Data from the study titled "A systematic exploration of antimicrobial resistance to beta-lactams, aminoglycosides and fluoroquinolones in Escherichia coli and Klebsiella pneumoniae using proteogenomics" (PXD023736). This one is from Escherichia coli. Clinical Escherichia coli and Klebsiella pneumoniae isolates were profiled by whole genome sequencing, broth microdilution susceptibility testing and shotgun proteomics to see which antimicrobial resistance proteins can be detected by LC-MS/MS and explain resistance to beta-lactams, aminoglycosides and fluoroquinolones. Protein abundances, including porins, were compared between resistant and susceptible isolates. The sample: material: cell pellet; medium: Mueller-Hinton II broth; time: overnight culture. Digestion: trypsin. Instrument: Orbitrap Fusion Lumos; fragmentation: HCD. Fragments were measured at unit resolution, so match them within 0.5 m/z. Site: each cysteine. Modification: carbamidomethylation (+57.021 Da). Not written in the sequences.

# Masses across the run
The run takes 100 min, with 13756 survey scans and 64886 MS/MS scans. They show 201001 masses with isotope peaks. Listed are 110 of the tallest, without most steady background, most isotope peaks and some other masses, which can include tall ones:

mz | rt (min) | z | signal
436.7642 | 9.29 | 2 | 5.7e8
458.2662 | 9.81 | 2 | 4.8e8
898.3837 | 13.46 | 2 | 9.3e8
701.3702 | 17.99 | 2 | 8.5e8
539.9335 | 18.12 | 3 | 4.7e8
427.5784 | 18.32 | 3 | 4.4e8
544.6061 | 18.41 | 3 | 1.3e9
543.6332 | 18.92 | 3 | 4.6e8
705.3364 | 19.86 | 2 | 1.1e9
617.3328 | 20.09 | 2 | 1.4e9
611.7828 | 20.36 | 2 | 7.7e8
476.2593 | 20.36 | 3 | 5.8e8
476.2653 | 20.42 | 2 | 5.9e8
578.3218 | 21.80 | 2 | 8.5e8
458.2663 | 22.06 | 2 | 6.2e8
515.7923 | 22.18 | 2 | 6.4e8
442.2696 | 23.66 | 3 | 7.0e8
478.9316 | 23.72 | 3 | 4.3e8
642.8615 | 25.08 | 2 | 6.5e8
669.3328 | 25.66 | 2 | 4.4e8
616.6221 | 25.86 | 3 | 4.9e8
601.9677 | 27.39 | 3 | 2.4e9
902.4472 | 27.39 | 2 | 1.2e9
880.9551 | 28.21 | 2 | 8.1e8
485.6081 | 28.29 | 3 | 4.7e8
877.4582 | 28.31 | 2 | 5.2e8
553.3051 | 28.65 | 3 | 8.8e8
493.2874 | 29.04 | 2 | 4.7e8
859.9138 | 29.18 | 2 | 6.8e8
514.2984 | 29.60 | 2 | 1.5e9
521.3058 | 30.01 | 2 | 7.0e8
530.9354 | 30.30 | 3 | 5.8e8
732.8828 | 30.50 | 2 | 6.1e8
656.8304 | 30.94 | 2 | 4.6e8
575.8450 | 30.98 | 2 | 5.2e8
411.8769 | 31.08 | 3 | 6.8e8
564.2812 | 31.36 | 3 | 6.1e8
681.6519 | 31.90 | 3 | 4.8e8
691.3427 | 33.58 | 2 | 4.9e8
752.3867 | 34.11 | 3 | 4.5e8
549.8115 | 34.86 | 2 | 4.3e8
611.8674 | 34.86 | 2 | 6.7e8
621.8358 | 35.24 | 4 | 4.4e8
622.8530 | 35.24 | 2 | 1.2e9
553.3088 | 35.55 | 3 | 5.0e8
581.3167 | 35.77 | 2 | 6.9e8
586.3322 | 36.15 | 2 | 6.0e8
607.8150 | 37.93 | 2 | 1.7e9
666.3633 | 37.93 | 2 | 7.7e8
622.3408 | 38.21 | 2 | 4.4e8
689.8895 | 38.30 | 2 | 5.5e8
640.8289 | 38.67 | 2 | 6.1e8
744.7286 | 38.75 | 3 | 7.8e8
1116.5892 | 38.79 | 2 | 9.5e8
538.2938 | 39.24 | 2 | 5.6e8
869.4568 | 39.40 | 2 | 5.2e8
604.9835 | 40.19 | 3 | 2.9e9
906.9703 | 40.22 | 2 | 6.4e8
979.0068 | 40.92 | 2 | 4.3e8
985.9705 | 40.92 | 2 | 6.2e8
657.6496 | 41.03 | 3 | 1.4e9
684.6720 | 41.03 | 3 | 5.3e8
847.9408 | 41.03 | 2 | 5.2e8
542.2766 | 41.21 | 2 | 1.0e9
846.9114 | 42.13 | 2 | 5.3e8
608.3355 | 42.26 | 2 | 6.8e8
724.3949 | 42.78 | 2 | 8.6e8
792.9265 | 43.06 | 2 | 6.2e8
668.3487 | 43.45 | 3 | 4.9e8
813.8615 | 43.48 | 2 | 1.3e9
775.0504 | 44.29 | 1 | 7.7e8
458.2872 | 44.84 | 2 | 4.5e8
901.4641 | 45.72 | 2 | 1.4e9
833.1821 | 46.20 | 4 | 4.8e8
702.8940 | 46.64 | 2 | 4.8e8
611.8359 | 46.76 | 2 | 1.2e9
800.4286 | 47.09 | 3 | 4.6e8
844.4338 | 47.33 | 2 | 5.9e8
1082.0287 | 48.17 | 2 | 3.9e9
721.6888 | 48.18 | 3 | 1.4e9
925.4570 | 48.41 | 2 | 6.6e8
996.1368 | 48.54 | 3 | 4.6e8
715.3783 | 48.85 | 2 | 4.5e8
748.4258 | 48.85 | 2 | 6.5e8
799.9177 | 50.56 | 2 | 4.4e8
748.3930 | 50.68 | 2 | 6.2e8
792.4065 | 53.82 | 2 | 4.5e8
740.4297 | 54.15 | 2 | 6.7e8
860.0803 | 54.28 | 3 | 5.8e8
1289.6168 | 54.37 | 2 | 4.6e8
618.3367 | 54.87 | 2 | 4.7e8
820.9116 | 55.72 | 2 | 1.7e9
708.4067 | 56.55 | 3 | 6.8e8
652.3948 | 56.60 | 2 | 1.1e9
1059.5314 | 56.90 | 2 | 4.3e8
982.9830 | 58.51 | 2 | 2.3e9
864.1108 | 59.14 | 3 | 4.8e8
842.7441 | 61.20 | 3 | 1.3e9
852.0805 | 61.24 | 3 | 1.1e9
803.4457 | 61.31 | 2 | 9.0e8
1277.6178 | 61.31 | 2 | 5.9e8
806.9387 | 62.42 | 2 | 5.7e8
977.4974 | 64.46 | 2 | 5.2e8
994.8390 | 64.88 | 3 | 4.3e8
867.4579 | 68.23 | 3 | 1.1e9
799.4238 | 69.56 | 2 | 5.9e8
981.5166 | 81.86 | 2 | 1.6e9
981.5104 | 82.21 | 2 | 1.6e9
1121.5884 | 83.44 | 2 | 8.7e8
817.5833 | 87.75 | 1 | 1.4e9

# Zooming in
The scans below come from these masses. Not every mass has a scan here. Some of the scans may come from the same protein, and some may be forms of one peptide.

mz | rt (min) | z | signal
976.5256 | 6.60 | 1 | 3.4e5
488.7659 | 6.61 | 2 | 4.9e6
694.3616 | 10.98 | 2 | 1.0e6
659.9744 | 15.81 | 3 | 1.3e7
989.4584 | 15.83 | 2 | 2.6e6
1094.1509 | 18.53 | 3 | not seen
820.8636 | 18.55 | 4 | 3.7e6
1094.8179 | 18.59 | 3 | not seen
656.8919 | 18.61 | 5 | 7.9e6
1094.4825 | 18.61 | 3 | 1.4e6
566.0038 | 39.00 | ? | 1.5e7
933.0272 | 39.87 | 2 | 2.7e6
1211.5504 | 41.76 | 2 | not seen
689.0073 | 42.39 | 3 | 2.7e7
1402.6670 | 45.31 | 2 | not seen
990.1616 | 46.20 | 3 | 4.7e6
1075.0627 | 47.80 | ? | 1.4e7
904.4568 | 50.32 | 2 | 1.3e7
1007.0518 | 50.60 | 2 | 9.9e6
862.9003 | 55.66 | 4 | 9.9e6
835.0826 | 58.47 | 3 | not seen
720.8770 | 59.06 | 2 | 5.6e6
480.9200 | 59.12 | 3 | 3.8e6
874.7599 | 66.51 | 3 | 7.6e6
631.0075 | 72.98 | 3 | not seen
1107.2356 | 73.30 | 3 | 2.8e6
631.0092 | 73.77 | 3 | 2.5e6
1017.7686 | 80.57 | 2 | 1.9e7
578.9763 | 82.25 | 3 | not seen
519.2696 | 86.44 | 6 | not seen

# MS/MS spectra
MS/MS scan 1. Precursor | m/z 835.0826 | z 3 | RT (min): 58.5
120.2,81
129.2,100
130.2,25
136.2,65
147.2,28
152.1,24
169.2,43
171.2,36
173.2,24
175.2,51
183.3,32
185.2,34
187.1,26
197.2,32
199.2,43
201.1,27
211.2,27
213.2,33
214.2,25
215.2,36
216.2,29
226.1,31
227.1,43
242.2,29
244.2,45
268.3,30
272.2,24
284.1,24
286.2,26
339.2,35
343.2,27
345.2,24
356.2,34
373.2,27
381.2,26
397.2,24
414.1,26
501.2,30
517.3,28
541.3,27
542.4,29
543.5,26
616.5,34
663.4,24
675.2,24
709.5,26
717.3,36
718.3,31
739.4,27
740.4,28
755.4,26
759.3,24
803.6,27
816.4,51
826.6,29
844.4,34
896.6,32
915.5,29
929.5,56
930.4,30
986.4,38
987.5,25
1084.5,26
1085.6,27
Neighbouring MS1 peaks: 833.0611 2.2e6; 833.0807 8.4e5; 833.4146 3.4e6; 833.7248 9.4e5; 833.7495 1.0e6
Rank 1: RPLM(+15.99)GAIAEEFADVAVVTDDNPR at M+1, probability 99%
Interpreted peaks: 120.2 (immonium F), 129.2 (a1), 175.2 (y1), 226.1 (a2), 272.2 (y2), 286.2 (b5^2+), 339.2 (a3), 501.2 (y4), 616.5 (b11^2+ or y5), 709.5 (b13^2+), 717.3 (y6), 755.4 (b7), 759.3 (b14^2+), 816.4 (y7), 826.6 (b8), 844.4 (b16^2+), 915.5 (y8), 986.4 (y9), 987.5 (y9 13C), 1084.5 (b10), 1085.6 (y10)

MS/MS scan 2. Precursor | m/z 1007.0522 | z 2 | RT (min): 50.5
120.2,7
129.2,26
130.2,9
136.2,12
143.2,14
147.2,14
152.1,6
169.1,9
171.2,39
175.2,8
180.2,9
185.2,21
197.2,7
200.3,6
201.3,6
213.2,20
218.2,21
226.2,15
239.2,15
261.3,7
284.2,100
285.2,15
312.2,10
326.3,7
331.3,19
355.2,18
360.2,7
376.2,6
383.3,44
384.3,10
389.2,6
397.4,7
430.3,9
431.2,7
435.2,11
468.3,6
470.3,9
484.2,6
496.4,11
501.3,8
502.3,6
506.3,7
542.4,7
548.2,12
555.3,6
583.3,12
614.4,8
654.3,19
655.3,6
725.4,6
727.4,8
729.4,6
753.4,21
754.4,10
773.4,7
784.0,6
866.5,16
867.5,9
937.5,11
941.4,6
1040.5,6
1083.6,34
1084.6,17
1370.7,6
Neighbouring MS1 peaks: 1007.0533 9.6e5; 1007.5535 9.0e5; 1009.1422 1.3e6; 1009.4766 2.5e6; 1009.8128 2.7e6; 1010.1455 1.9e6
Rank 1: AVIVIM(+15.99)GDDPKEDLAVLAK, probability 99%
Interpreted peaks: 129.2 (y1-H2O), 143.2 (a2), 147.2 (y1), 171.2 (b2), 200.3 (y2-H2O), 218.2 (y2), 284.2 (b3), 331.3 (y3), 355.2 (a4), 383.3 (b4), 384.3 (b4 13C), 430.3 (y4), 468.3 (a5), 496.4 (b5), 501.3 (y5), 542.4 (y10^2+), 614.4 (y6), 729.4 (y7), 1083.6 (y10), 1084.6 (y10 13C), 1370.7 (y13)

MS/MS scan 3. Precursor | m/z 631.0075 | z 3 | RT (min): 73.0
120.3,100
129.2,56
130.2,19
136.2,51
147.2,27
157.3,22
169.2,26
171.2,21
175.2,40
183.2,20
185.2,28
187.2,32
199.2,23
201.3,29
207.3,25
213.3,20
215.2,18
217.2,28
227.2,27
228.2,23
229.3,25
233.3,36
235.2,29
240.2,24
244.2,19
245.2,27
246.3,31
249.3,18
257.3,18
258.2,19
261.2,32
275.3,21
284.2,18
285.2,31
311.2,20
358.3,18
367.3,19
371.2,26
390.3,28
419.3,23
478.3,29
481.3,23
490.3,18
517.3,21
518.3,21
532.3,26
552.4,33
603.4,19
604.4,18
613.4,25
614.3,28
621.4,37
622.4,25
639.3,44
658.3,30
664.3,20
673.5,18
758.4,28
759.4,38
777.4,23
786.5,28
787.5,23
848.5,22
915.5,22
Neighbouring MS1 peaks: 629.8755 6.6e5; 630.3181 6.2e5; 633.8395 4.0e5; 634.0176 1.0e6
Rank 1: RQPVASFEQALDW(+3.99)LVK, probability 85% / none of these, probability 15%
Interpreted peaks: 120.3 (immonium F), 129.2 (a1 or y1-H2O), 147.2 (y1), 246.3 (y2), 257.3 (a2), 275.3 (y4^2+), 285.2 (b2), 481.3 (b4), 532.3 (y4-NH3), 552.4 (b5), 614.3 (b11^2+), 621.4 (b6-H2O), 639.3 (b6), 664.3 (y5), 777.4 (y6), 786.5 (b7), 848.5 (y7), 915.5 (b8)

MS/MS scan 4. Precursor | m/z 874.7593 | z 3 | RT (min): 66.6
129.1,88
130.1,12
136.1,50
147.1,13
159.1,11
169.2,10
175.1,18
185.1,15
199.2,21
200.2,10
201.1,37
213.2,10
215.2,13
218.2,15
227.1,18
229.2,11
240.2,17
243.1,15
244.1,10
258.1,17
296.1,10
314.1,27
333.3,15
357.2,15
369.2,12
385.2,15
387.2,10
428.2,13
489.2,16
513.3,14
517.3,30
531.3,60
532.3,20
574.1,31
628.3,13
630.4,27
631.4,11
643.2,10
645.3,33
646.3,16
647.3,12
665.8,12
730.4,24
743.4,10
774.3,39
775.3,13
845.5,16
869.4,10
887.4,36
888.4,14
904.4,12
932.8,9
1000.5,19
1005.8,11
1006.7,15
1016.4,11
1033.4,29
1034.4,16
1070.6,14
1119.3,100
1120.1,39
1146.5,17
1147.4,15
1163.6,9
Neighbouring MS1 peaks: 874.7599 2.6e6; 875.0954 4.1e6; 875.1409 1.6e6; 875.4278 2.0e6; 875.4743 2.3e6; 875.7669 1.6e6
Rank 1: SAVEQQM(+15.99)NELLAEYLLENPTDAK, probability 99%
Interpreted peaks: 129.1 (y1-H2O), 136.1 (immonium Y), 147.1 (y1), 159.1 (b2), 201.1 (y2-NH3), 218.2 (y2), 240.2 (b3-H2O), 258.1 (b3), 333.3 (y3), 369.2 (b4-H2O), 387.2 (b4), 531.3 (y5), 532.3 (y5 13C), 628.3 (y6-NH3), 630.4 (b11^2+), 643.2 (b6), 645.3 (y6), 646.3 (y6 13C), 665.8 (b12^2+), 774.3 (y7), 775.3 (y7 13C), 887.4 (y8), 888.4 (y8 13C), 904.4 (b8), 1000.5 (y9), 1016.4 (b9-NH3), 1033.4 (b9), 1034.4 (b9 13C), 1146.5 (b10), 1147.4 (b10 13C), 1163.6 (y10)

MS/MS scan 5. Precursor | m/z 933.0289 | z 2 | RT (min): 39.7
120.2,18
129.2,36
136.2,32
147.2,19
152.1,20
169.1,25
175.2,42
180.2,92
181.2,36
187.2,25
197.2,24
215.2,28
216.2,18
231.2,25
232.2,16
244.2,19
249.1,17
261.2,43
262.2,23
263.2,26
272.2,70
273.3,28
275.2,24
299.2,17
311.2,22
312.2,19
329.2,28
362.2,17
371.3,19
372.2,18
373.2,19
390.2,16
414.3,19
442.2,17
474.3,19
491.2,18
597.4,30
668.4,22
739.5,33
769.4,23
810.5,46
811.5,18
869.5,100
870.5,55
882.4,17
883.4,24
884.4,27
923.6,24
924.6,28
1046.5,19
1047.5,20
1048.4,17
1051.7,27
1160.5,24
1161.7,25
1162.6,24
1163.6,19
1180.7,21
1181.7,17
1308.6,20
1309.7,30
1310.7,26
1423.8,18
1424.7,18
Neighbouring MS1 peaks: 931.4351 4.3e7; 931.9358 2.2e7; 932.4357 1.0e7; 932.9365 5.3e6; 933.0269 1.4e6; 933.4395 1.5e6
Rank 1: SRRNQPMLLVDIAVPR, probability 85% / none of these, probability 15%
Interpreted peaks: 175.2 (y1), 244.2 (b2), 272.2 (y2), 371.3 (y3), 442.2 (y4 or y8^2+), 739.5 (b6), 769.4 (y7), 1423.8 (b12), 1424.7 (b12 13C)

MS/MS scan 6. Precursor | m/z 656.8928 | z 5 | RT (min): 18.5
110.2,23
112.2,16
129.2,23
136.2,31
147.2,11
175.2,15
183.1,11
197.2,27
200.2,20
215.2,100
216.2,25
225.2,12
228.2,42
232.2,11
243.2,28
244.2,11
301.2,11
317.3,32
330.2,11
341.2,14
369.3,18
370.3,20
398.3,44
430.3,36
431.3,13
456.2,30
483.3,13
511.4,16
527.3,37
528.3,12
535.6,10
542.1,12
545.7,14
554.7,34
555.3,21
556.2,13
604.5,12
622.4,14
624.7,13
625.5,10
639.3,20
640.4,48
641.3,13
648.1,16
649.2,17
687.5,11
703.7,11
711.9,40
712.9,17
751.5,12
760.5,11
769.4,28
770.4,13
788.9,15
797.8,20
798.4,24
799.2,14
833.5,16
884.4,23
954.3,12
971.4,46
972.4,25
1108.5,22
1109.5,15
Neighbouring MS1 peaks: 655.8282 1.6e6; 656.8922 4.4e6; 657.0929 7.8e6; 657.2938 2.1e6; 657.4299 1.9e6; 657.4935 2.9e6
Rank 1: EILNTDSM(+15.99)HYHGSNAGN(+0.98)GGTVHSDEIASHGR, probability 90%
Interpreted peaks: 110.2 (immonium H), 136.2 (immonium Y), 175.2 (y1), 215.2 (a2), 225.2 (b2-H2O), 232.2 (y2), 243.2 (b2), 369.3 (y3), 456.2 (y4), 527.3 (y5), 528.3 (y5 13C), 604.5 (y11^2+), 622.4 (y6-H2O), 640.4 (y6), 641.3 (y6 13C), 711.9 (y14^2+), 751.5 (b13^2+), 760.5 (y15-H2O^2+), 769.4 (y7), 770.4 (y7 13C), 797.8 (y16^2+), 833.5 (y17^2+), 884.4 (y8), 971.4 (y9), 972.4 (y9 13C), 1108.5 (y10), 1109.5 (y10 13C)

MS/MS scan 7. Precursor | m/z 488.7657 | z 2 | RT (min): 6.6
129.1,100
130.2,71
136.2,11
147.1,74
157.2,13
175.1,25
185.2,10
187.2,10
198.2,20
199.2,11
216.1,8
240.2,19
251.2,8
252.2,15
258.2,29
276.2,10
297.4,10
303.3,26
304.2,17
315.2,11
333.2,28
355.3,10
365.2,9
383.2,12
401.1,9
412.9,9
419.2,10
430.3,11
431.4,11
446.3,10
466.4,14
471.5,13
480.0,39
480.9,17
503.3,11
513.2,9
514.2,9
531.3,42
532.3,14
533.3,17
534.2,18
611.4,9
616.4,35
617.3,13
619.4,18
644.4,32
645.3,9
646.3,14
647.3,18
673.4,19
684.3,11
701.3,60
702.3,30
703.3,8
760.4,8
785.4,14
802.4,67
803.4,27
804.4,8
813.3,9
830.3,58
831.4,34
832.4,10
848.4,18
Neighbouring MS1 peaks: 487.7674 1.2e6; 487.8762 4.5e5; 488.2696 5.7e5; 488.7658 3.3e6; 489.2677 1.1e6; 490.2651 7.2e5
Rank 1: RICTLGEK, probability 99%
Interpreted peaks: 129.1 (a1), 147.1 (y1), 252.2 (b2-H2O), 258.2 (y2-H2O), 276.2 (y2), 315.2 (y3-H2O), 333.2 (y3), 430.3 (b3), 446.3 (y4), 480.0 (parent-H2O^2+), 513.2 (b4-H2O), 514.2 (b4-NH3), 531.3 (b4), 532.3 (b4 13C), 644.4 (b5), 645.3 (b5 13C), 684.3 (b6-NH3), 701.3 (b6), 702.3 (b6 13C), 813.3 (b7-NH3), 830.3 (b7), 831.4 (b7 13C)

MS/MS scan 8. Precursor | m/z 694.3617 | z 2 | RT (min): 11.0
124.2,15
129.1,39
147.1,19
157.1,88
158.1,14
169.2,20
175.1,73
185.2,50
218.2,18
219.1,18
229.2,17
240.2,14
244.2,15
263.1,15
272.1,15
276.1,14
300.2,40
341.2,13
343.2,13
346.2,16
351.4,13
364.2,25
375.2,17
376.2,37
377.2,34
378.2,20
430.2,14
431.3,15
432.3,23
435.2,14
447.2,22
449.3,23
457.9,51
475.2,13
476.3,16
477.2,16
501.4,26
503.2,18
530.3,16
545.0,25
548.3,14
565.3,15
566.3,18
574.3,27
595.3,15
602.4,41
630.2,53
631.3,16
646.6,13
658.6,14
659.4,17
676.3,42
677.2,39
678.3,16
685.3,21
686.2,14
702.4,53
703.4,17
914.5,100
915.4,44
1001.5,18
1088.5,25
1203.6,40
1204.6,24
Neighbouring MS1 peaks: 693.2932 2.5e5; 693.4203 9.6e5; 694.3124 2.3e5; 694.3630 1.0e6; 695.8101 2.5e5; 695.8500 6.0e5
Rank 1: AIDSSPDKANLTR, probability 99%
Interpreted peaks: 157.1 (a2), 175.1 (y1), 185.2 (b2), 272.1 (a3), 276.1 (y2), 300.2 (b3), 457.9 (y8^2+), 501.4 (y9^2+), 503.2 (y4), 545.0 (y10^2+), 574.3 (y5), 602.4 (y11^2+), 702.4 (y6), 703.4 (y6 13C), 914.5 (y8), 915.4 (y8 13C), 1001.5 (y9), 1088.5 (y10), 1203.6 (y11), 1204.6 (y11 13C)

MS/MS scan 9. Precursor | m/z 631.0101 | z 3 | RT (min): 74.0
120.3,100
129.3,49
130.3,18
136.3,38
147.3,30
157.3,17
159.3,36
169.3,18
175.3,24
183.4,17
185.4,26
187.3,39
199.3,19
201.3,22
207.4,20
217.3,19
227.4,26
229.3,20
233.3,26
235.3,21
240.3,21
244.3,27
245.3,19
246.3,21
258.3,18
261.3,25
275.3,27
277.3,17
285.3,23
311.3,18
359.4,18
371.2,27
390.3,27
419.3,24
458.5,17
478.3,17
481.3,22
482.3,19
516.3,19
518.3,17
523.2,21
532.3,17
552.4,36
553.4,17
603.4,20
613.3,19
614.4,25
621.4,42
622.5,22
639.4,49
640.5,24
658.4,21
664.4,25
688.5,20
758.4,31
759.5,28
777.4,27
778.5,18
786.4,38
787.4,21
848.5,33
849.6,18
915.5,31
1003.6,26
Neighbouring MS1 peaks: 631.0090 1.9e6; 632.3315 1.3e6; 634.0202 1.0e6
The same precursor as scan 3. Recurring here: that scan's b7, b8, b11^2+, y2, y4^2+, y5, y6 and y7.
Rank 1: RQPVASFEQALDW(+3.99)LVK, probability 90%
Interpreted peaks: 129.3 (a1 or y1-H2O), 246.3 (y2), 275.3 (y4^2+), 285.3 (b2), 359.4 (y3), 458.5 (b8^2+), 481.3 (b4), 532.3 (y4-NH3), 552.4 (b5), 614.4 (b11^2+), 621.4 (b6-H2O), 622.5 (b6-H2O 13C), 639.4 (b6), 640.5 (b6 13C), 664.4 (y5), 777.4 (y6), 786.4 (b7), 787.4 (b7 13C), 848.5 (y7), 849.6 (y7 13C), 915.5 (b8)

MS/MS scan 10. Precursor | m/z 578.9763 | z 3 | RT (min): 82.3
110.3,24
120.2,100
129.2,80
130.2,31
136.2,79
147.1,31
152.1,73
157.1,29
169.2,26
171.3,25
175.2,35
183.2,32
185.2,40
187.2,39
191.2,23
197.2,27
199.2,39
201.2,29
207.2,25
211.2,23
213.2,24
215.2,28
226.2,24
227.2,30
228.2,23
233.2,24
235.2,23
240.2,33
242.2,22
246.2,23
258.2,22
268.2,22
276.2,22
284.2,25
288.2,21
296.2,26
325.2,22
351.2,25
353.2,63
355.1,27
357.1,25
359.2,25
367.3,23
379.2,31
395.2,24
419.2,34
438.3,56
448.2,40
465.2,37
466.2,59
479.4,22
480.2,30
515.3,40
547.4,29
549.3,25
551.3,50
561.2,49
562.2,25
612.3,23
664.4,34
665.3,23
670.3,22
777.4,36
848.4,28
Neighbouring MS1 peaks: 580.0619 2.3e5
Relative to scan 3, this peptide measures about 156.09 Da lighter. Shared peaks include that scan's y1, y2, y5, y6 and y7. Moved by the same mass: scan 3's b4 to 325.2 (b3 here).
Rank 1: QPVASFEQALDW(+3.99)LVK, probability 90%
Interpreted peaks: 120.2 (immonium F), 147.1 (y1), 226.2 (b2), 246.2 (y2), 325.2 (b3), 359.2 (y3), 549.3 (y4), 612.3 (b6-H2O), 664.4 (y5), 670.3 (y11^2+), 777.4 (y6), 848.4 (y7)

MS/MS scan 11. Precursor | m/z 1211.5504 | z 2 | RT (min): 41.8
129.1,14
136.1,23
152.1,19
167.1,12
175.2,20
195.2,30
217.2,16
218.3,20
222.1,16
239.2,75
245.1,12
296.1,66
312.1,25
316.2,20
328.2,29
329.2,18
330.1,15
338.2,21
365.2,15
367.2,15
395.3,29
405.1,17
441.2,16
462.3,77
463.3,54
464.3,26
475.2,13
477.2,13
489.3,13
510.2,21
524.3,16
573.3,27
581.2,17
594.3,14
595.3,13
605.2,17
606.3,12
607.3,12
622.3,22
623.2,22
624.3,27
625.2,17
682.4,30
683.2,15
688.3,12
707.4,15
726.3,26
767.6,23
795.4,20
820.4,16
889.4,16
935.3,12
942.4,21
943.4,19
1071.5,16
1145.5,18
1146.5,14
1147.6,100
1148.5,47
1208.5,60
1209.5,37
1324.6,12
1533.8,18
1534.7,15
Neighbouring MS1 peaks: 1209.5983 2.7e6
Rank 1: THGVDTDYPLDHEFITGGEYR, probability 99%
Interpreted peaks: 136.1 (immonium Y), 175.2 (y1), 239.2 (b2), 296.1 (b3), 338.2 (y2), 367.2 (a4), 395.3 (b4), 510.2 (b5), 524.3 (y4), 581.2 (y5), 682.4 (y6), 683.2 (y6 13C), 726.3 (b7), 767.6 (y13^2+), 795.4 (y7), 889.4 (b8), 942.4 (y8), 1071.5 (y9), 1208.5 (y10), 1209.5 (y10 13C), 1533.8 (y13), 1534.7 (y13 13C)

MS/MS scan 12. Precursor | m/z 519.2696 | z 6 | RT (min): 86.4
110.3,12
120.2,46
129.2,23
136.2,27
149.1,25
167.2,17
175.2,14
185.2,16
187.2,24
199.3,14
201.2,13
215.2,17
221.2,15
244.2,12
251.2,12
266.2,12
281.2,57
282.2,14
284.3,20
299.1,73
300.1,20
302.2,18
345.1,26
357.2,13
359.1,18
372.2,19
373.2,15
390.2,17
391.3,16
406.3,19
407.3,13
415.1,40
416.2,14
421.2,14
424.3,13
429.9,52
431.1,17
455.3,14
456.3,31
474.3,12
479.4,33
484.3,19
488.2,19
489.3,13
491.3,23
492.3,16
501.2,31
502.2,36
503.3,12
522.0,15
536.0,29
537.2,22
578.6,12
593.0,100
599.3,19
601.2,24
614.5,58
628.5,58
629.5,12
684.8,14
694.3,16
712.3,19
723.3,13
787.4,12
Rank 1: SDRIDRDVINALIAGHFADPFSVLGM(+15.99)HK, probability 99%
Interpreted peaks: 110.3 (immonium H), 120.2 (immonium F), 284.3 (y2), 359.1 (b3), 372.2 (b6^2+), 429.9 (b7^2+), 479.4 (b8^2+), 488.2 (y4), 536.0 (b9^2+), 593.0 (b10^2+), 601.2 (y5), 628.5 (b11^2+), 787.4 (y7)

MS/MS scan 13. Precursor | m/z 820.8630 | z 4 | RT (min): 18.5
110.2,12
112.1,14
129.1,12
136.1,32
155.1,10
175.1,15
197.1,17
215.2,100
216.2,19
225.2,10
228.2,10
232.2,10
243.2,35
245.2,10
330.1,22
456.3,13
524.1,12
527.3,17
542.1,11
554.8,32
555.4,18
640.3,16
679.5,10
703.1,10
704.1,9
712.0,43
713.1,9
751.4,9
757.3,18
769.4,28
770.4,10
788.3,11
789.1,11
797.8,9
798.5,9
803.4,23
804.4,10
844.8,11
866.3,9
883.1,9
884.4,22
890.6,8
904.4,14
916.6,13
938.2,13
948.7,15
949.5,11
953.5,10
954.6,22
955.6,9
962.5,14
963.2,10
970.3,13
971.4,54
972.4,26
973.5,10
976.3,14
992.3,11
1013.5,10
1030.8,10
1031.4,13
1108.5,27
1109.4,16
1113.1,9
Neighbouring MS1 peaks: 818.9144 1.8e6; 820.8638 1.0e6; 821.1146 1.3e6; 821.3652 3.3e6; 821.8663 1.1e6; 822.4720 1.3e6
Same neutral mass as scan 6, in a different charge state and at about the same time. Recurring here: scan 6's y5, y6, y7, y8, y9, y10, y14^2+ and y16^2+.
Rank 1: EILNTDSM(+15.99)HYHGSNAGN(+0.98)GGTVHSDEIASHGR, probability 90%
Interpreted peaks: 110.2 (immonium H), 136.1 (immonium Y), 175.1 (y1), 215.2 (a2), 232.2 (y2), 243.2 (b2), 456.3 (y4), 527.3 (y5), 554.8 (y10^2+), 640.3 (y6), 679.5 (b11^2+), 712.0 (y14^2+), 751.4 (y7-H2O or b13^2+), 769.4 (y7), 770.4 (y7 13C), 797.8 (y16^2+), 884.4 (y8), 890.6 (y18^2+), 904.4 (y26^3+), 953.5 (y9-H2O or y20-H2O^2+), 962.5 (y20^2+), 971.4 (y9), 972.4 (y9 13C), 1031.4 (y21^2+), 1108.5 (y10), 1109.4 (y10 13C)

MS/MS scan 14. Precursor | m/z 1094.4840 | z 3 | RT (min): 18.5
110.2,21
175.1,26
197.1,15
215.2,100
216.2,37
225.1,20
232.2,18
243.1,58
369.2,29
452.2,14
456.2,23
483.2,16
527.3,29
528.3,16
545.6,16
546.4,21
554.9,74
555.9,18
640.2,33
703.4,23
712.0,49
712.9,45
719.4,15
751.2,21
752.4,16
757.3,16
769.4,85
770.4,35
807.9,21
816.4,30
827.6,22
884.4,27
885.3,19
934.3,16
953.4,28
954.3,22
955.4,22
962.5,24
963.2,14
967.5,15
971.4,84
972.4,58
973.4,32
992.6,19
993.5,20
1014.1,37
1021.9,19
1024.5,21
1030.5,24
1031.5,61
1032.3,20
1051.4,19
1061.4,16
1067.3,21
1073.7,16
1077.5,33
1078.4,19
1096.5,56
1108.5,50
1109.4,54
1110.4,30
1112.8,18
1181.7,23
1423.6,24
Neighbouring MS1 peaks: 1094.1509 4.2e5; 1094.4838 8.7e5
Rank 1: EILNTDSM(+15.99)HYHGSNAGN(+0.98)GGTVHSDEIASHGR at M+1, probability 85% / none of these, probability 15%
Interpreted peaks: 110.2 (immonium H), 175.1 (y1), 215.2 (a2), 225.1 (b2-H2O), 232.2 (y2), 243.1 (b2), 369.2 (y3), 456.2 (y4), 527.3 (y5), 554.9 (y10^2+), 640.2 (y6), 712.0 (y14^2+), 769.4 (y7), 770.4 (y7 13C), 884.4 (y8), 885.3 (y8 13C), 934.3 (y19^2+), 953.4 (y9-H2O or y20-H2O^2+), 962.5 (y20^2+), 971.4 (y9), 972.4 (y9 13C), 1021.9 (y21-H2O^2+), 1051.4 (y30^3+), 1108.5 (y10), 1112.8 (y22^2+)

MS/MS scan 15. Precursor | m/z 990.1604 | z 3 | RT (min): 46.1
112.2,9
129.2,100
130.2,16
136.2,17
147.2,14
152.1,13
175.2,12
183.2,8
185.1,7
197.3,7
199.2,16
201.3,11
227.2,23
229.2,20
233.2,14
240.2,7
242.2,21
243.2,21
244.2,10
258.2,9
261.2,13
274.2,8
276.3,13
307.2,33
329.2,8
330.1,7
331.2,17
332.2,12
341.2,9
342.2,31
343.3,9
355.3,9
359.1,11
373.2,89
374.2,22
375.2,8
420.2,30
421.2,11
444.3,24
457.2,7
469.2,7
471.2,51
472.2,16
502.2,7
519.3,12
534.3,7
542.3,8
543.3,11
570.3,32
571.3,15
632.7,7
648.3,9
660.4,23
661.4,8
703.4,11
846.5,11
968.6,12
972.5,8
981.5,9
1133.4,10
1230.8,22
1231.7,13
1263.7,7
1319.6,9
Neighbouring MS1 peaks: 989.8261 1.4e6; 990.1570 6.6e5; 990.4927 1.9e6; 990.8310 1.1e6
Rank 1: LKSDPYAFEAQM(+15.99)RPETASLICGLPEK at M+1, probability 40% / none of these, probability 60%
Interpreted peaks: 129.2 (y1-H2O), 136.2 (immonium Y), 147.2 (y1), 242.2 (b2), 258.2 (y2-H2O), 276.3 (y2), 329.2 (b3), 355.3 (y3-H2O), 373.2 (y3), 374.2 (y3 13C), 444.3 (b4), 469.2 (y4-NH3), 543.3 (y5), 703.4 (y6), 1133.4 (b20^2+)

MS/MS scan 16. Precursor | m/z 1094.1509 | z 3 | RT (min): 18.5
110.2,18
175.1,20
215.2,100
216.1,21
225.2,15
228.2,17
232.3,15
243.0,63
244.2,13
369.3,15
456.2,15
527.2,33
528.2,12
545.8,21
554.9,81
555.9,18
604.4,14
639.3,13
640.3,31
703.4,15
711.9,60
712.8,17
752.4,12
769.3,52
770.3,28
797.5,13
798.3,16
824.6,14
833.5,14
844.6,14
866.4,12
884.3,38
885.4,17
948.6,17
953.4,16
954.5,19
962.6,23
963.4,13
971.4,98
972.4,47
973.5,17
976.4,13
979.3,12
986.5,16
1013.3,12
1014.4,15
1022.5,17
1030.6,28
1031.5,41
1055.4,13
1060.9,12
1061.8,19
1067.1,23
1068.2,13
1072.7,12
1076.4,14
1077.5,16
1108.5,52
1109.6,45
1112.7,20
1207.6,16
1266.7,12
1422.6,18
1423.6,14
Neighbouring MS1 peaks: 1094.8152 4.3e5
The same neutral mass as scan 6, in a different charge state and at about the same time. Recurring here: that scan's y6, y7, y8, y9, y10, y11^2+, y14^2+ and y17^2+.
Rank 1: EILNTDSM(+15.99)HYHGSNAGN(+0.98)GGTVHSDEIASHGR, probability 90%
Interpreted peaks: 175.1 (y1), 215.2 (a2), 243.0 (b2), 369.3 (y3), 456.2 (y4), 527.2 (y5), 528.2 (y5 13C), 554.9 (y10^2+), 604.4 (y11^2+), 639.3 (b18^3+), 640.3 (y6), 711.9 (y14^2+), 752.4 (y7-NH3), 769.3 (y7), 770.3 (y7 13C), 798.3 (y16^2+), 833.5 (y17^2+), 884.3 (y8), 885.4 (y8 13C), 953.4 (y9-H2O or y20-H2O^2+), 962.6 (y20^2+), 971.4 (y9), 972.4 (y9 13C), 1108.5 (y10), 1109.6 (y10 13C), 1112.7 (y22^2+), 1207.6 (y11), 1422.6 (y14), 1423.6 (y14 13C)

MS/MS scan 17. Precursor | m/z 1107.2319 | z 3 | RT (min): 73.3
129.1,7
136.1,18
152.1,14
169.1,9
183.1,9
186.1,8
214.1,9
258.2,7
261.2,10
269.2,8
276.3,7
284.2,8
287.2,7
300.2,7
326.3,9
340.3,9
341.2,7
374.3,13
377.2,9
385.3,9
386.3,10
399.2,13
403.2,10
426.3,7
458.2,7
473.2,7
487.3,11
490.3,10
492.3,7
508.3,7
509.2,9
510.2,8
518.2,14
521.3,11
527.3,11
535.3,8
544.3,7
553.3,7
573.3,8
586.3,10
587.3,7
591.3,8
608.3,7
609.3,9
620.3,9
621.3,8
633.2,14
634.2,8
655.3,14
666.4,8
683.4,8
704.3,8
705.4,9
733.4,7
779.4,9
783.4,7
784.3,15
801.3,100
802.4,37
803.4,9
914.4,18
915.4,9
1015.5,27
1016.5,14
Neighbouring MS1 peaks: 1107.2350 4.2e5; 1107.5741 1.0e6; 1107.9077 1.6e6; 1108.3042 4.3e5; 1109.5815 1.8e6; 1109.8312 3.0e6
Rank 1: GQTAYSSVILGNVGNQLLTM(+15.99)QITLPADDQQK, probability 90%
Interpreted peaks: 136.1 (immonium Y), 186.1 (b2), 258.2 (y2-NH3), 287.2 (b3), 403.2 (y3), 508.3 (y9^2+), 518.2 (y4), 521.3 (b5), 608.3 (b6), 633.2 (y5), 704.3 (y6), 783.4 (y7-H2O), 784.3 (y7-NH3), 801.3 (y7), 802.4 (y7 13C), 914.4 (y8), 915.4 (y8 13C), 1015.5 (y9), 1016.5 (y9 13C)

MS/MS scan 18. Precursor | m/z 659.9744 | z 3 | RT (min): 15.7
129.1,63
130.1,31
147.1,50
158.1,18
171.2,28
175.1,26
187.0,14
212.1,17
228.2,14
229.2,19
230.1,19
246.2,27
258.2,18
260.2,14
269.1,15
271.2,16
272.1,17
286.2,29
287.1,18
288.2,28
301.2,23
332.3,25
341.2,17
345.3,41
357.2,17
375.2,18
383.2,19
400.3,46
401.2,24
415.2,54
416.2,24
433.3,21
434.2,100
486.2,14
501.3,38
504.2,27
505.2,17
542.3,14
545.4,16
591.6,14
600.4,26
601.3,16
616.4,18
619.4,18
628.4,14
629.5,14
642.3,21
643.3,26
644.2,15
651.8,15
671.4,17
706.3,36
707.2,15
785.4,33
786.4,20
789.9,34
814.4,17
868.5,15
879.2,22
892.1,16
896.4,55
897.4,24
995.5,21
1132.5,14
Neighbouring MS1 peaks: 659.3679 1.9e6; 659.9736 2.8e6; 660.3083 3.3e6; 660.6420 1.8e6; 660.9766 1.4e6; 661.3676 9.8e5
Rank 1: LGTQANNM(+15.99)HVW(+3.99)SDATGQK, probability 90%
Interpreted peaks: 129.1 (y1-H2O), 147.1 (y1), 171.2 (b2), 258.2 (y2-NH3), 272.1 (b3), 332.3 (y3), 383.2 (b4-NH3), 400.3 (b4), 433.3 (y4), 619.4 (y6), 671.4 (a7 or b12-H2O^2+), 706.3 (y7), 707.2 (y7 13C), 789.9 (y14^2+), 896.4 (y8), 897.4 (y8 13C), 995.5 (y9), 1132.5 (y10)

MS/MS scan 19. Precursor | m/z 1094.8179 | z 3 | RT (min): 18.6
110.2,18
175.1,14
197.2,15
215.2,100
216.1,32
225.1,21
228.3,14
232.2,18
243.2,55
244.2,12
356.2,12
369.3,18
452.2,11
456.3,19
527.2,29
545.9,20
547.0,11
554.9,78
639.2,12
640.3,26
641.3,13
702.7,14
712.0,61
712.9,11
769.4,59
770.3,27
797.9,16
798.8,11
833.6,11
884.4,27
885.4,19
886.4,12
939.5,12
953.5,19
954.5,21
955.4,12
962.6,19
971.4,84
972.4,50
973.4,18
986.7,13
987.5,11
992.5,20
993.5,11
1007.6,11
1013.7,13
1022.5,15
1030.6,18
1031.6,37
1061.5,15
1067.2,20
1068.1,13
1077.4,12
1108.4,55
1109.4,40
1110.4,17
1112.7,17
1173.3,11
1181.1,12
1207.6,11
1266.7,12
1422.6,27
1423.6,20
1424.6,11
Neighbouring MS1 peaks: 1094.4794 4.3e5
Rank 1: EILNTDSM(+15.99)HYHGSNAGN(+0.98)GGTVHSDEIASHGR at M+2, probability 90%
Interpreted peaks: 175.1 (y1), 215.2 (a2), 225.1 (b2-H2O), 232.2 (y2), 243.2 (b2), 356.2 (b3), 369.3 (y3), 452.2 (b4-H2O), 456.3 (y4), 527.2 (y5), 554.9 (y10^2+), 640.3 (y6), 641.3 (y6 13C), 712.0 (y14^2+), 769.4 (y7), 770.3 (y7 13C), 797.9 (y16^2+), 833.6 (y17^2+), 884.4 (y8), 885.4 (y8 13C), 953.5 (y20-H2O^2+ or y9-H2O), 962.6 (y20^2+), 971.4 (y9), 972.4 (y9 13C), 1013.7 (y29^3+), 1108.4 (y10), 1109.4 (y10 13C), 1112.7 (y22^2+), 1181.1 (y23^2+), 1207.6 (y11), 1422.6 (y14), 1423.6 (y14 13C)

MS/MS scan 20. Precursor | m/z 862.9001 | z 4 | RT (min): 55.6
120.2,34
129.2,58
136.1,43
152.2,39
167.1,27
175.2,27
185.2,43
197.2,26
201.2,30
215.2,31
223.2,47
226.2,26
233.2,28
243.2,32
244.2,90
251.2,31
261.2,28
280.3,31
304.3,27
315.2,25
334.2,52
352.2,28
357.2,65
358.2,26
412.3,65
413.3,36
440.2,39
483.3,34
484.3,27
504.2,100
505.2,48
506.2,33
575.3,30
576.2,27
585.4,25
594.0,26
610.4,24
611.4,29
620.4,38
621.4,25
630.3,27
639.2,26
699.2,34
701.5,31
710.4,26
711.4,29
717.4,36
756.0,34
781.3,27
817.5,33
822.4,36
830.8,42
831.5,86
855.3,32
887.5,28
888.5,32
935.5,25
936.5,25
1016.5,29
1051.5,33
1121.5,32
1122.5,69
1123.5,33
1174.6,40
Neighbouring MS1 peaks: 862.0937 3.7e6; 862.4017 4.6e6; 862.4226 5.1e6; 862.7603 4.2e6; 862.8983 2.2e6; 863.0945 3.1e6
Rank 1: (+42.01)-M(+15.99)TDNFYAPPHSIEAEQAVIGGLLLDDDSSER, probability 90%
Interpreted peaks: 120.2 (immonium F), 136.1 (immonium Y), 175.2 (y1), 304.3 (y2), 412.3 (y7^2+), 575.3 (y5-H2O), 610.4 (y11^2+), 639.2 (a5 or y12^2+), 781.3 (b13^2+), 935.5 (y18-H2O^2+), 936.5 (y8 or b16-H2O^2+)

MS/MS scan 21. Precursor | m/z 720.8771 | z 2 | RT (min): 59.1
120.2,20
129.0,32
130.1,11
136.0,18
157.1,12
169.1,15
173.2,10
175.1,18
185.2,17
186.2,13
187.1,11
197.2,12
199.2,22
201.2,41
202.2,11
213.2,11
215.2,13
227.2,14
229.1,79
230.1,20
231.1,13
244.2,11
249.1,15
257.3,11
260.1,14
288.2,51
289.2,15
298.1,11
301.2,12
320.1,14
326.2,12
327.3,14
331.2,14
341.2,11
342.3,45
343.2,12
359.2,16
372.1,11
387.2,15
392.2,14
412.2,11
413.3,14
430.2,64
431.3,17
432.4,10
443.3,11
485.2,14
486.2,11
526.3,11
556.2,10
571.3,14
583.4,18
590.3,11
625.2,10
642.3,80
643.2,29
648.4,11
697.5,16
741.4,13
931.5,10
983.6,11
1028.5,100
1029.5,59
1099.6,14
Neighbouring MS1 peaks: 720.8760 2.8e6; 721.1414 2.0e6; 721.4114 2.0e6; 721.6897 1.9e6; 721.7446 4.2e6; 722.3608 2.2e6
Rank 1: DLLAPW(+3.99)VPDAPSR, probability 90%
Interpreted peaks: 157.1 (y1-H2O), 175.1 (y1), 201.2 (a2), 229.1 (b2), 341.2 (y3-H2O), 342.3 (b3), 359.2 (y3), 412.2 (y4-H2O), 413.3 (b4), 430.2 (y4), 431.3 (y4 13C), 642.3 (y6), 643.2 (y6 13C), 741.4 (y7), 931.5 (y8), 983.6 (a9), 1028.5 (y9), 1029.5 (y9 13C), 1099.6 (y10)

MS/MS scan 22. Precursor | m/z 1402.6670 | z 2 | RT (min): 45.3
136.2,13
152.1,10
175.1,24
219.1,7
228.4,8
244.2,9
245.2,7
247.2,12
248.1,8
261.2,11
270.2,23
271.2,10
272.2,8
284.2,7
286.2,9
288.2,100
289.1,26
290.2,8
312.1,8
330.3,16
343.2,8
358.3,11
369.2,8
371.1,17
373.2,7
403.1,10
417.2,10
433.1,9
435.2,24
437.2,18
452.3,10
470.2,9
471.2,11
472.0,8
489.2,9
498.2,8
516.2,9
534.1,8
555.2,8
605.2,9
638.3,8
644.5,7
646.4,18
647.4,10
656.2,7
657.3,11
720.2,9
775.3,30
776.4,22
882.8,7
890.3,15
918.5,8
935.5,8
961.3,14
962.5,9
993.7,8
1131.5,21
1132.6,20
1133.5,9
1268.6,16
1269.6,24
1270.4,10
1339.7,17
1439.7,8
Rank 1: SSIM(+15.99)VGEVDATTASGIHGLADENEDIR at M+1, probability 98%
Interpreted peaks: 175.1 (b2 or y1), 270.2 (y2-H2O or b3-H2O), 288.2 (y2 or b3), 403.1 (y3), 417.2 (b4-H2O), 435.2 (b4), 516.2 (b5-H2O), 534.1 (b5), 646.4 (y5), 647.4 (y5 13C), 720.2 (b7), 775.3 (y6), 890.3 (y7), 935.5 (y18^2+), 961.3 (y8), 962.5 (y8 13C), 1131.5 (y10), 1268.6 (y11)

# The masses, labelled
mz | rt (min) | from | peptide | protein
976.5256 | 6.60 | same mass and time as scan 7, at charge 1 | RICTLGEK | gyrB
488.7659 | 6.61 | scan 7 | RICTLGEK | gyrB
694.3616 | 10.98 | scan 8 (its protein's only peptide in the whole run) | AIDSSPDKANLTR | yiiQ (rests on one peptide)
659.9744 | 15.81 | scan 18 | LGTQANNM(+15.99)HVW(+3.99)SDATGQK | dcrB
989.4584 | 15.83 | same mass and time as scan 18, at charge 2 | LGTQANNM(+15.99)HVW(+3.99)SDATGQK | dcrB
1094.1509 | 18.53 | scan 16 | EILNTDSM(+15.99)HYHGSNAGN(+0.98)GGTVHSDEIASHGR | glgB
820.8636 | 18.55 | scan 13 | EILNTDSM(+15.99)HYHGSNAGN(+0.98)GGTVHSDEIASHGR | glgB
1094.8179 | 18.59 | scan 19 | EILNTDSM(+15.99)HYHGSNAGN(+0.98)GGTVHSDEIASHGR at M+2 | glgB
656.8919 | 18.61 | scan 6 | EILNTDSM(+15.99)HYHGSNAGN(+0.98)GGTVHSDEIASHGR | glgB
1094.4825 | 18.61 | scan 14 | EILNTDSM(+15.99)HYHGSNAGN(+0.98)GGTVHSDEIASHGR at M+1 | glgB
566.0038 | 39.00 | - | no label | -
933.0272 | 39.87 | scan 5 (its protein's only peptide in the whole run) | SRRNQPMLLVDIAVPR | hemA (rests on one peptide)
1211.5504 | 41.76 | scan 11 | THGVDTDYPLDHEFITGGEYR | gyrB
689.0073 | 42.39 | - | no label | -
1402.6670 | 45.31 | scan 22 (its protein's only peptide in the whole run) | SSIM(+15.99)VGEVDATTASGIHGLADENEDIR at M+1 | nudF (rests on one peptide)
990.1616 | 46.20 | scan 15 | LKSDPYAFEAQM(+15.99)RPETASLICGLPEK at M+1 (only a guess) | glgB, if the peptide is right
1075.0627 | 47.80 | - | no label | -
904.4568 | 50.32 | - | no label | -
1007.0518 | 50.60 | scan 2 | AVIVIM(+15.99)GDDPKEDLAVLAK | dcrB
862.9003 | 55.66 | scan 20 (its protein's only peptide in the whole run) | (+42.01)-M(+15.99)TDNFYAPPHSIEAEQAVIGGLLLDDDSSER | DNA 5'-3' helicase (A0A0H3JHB9) (rests on one peptide)
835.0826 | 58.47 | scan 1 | RPLM(+15.99)GAIAEEFADVAVVTDDNPR at M+1 | murE
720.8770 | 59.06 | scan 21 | DLLAPW(+3.99)VPDAPSR | murE
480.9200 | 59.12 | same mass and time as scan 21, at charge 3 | DLLAPW(+3.99)VPDAPSR | murE
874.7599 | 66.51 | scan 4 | SAVEQQM(+15.99)NELLAEYLLENPTDAK | gyrB
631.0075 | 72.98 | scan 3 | RQPVASFEQALDW(+3.99)LVK | gyrB
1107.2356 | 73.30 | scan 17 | GQTAYSSVILGNVGNQLLTM(+15.99)QITLPADDQQK | dcrB
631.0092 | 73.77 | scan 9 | RQPVASFEQALDW(+3.99)LVK | gyrB
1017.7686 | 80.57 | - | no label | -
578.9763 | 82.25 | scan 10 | QPVASFEQALDW(+3.99)LVK | gyrB
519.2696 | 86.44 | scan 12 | SDRIDRDVINALIAGHFADPFSVLGM(+15.99)HK | glgB

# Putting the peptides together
- Scans 1 and 21: 2 peptides of UDP-N-acetylmuramoyl-L-alanyl-D-glutamate--2,6-diaminopimelate ligase (murE, P22188). These scans cover residues 8-20 and 395-417 of its 495 residues.
- Scans 2, 17 and 18: 3 peptides of Inner membrane lipoprotein DcrB (dcrB, P0AEE1). These scans cover residues 65-101 and 140-170 of its 185 residues.
- Scans 3, 4, 7, 9, 10 and 11: 5 peptides of DNA gyrase subunit B (gyrB, P0AES7). These scans cover residues 347-369, 668-696 and 713-728 of its 804 residues.
- Scans 6, 12, 13, 14, 16 and 19: 2 peptides of 1,4-alpha-glucan branching enzyme GlgB (glgB, Q8X6X6). These scans cover residues 2-29 and 677-707 of its 728 residues. Scan 15 may belong here too.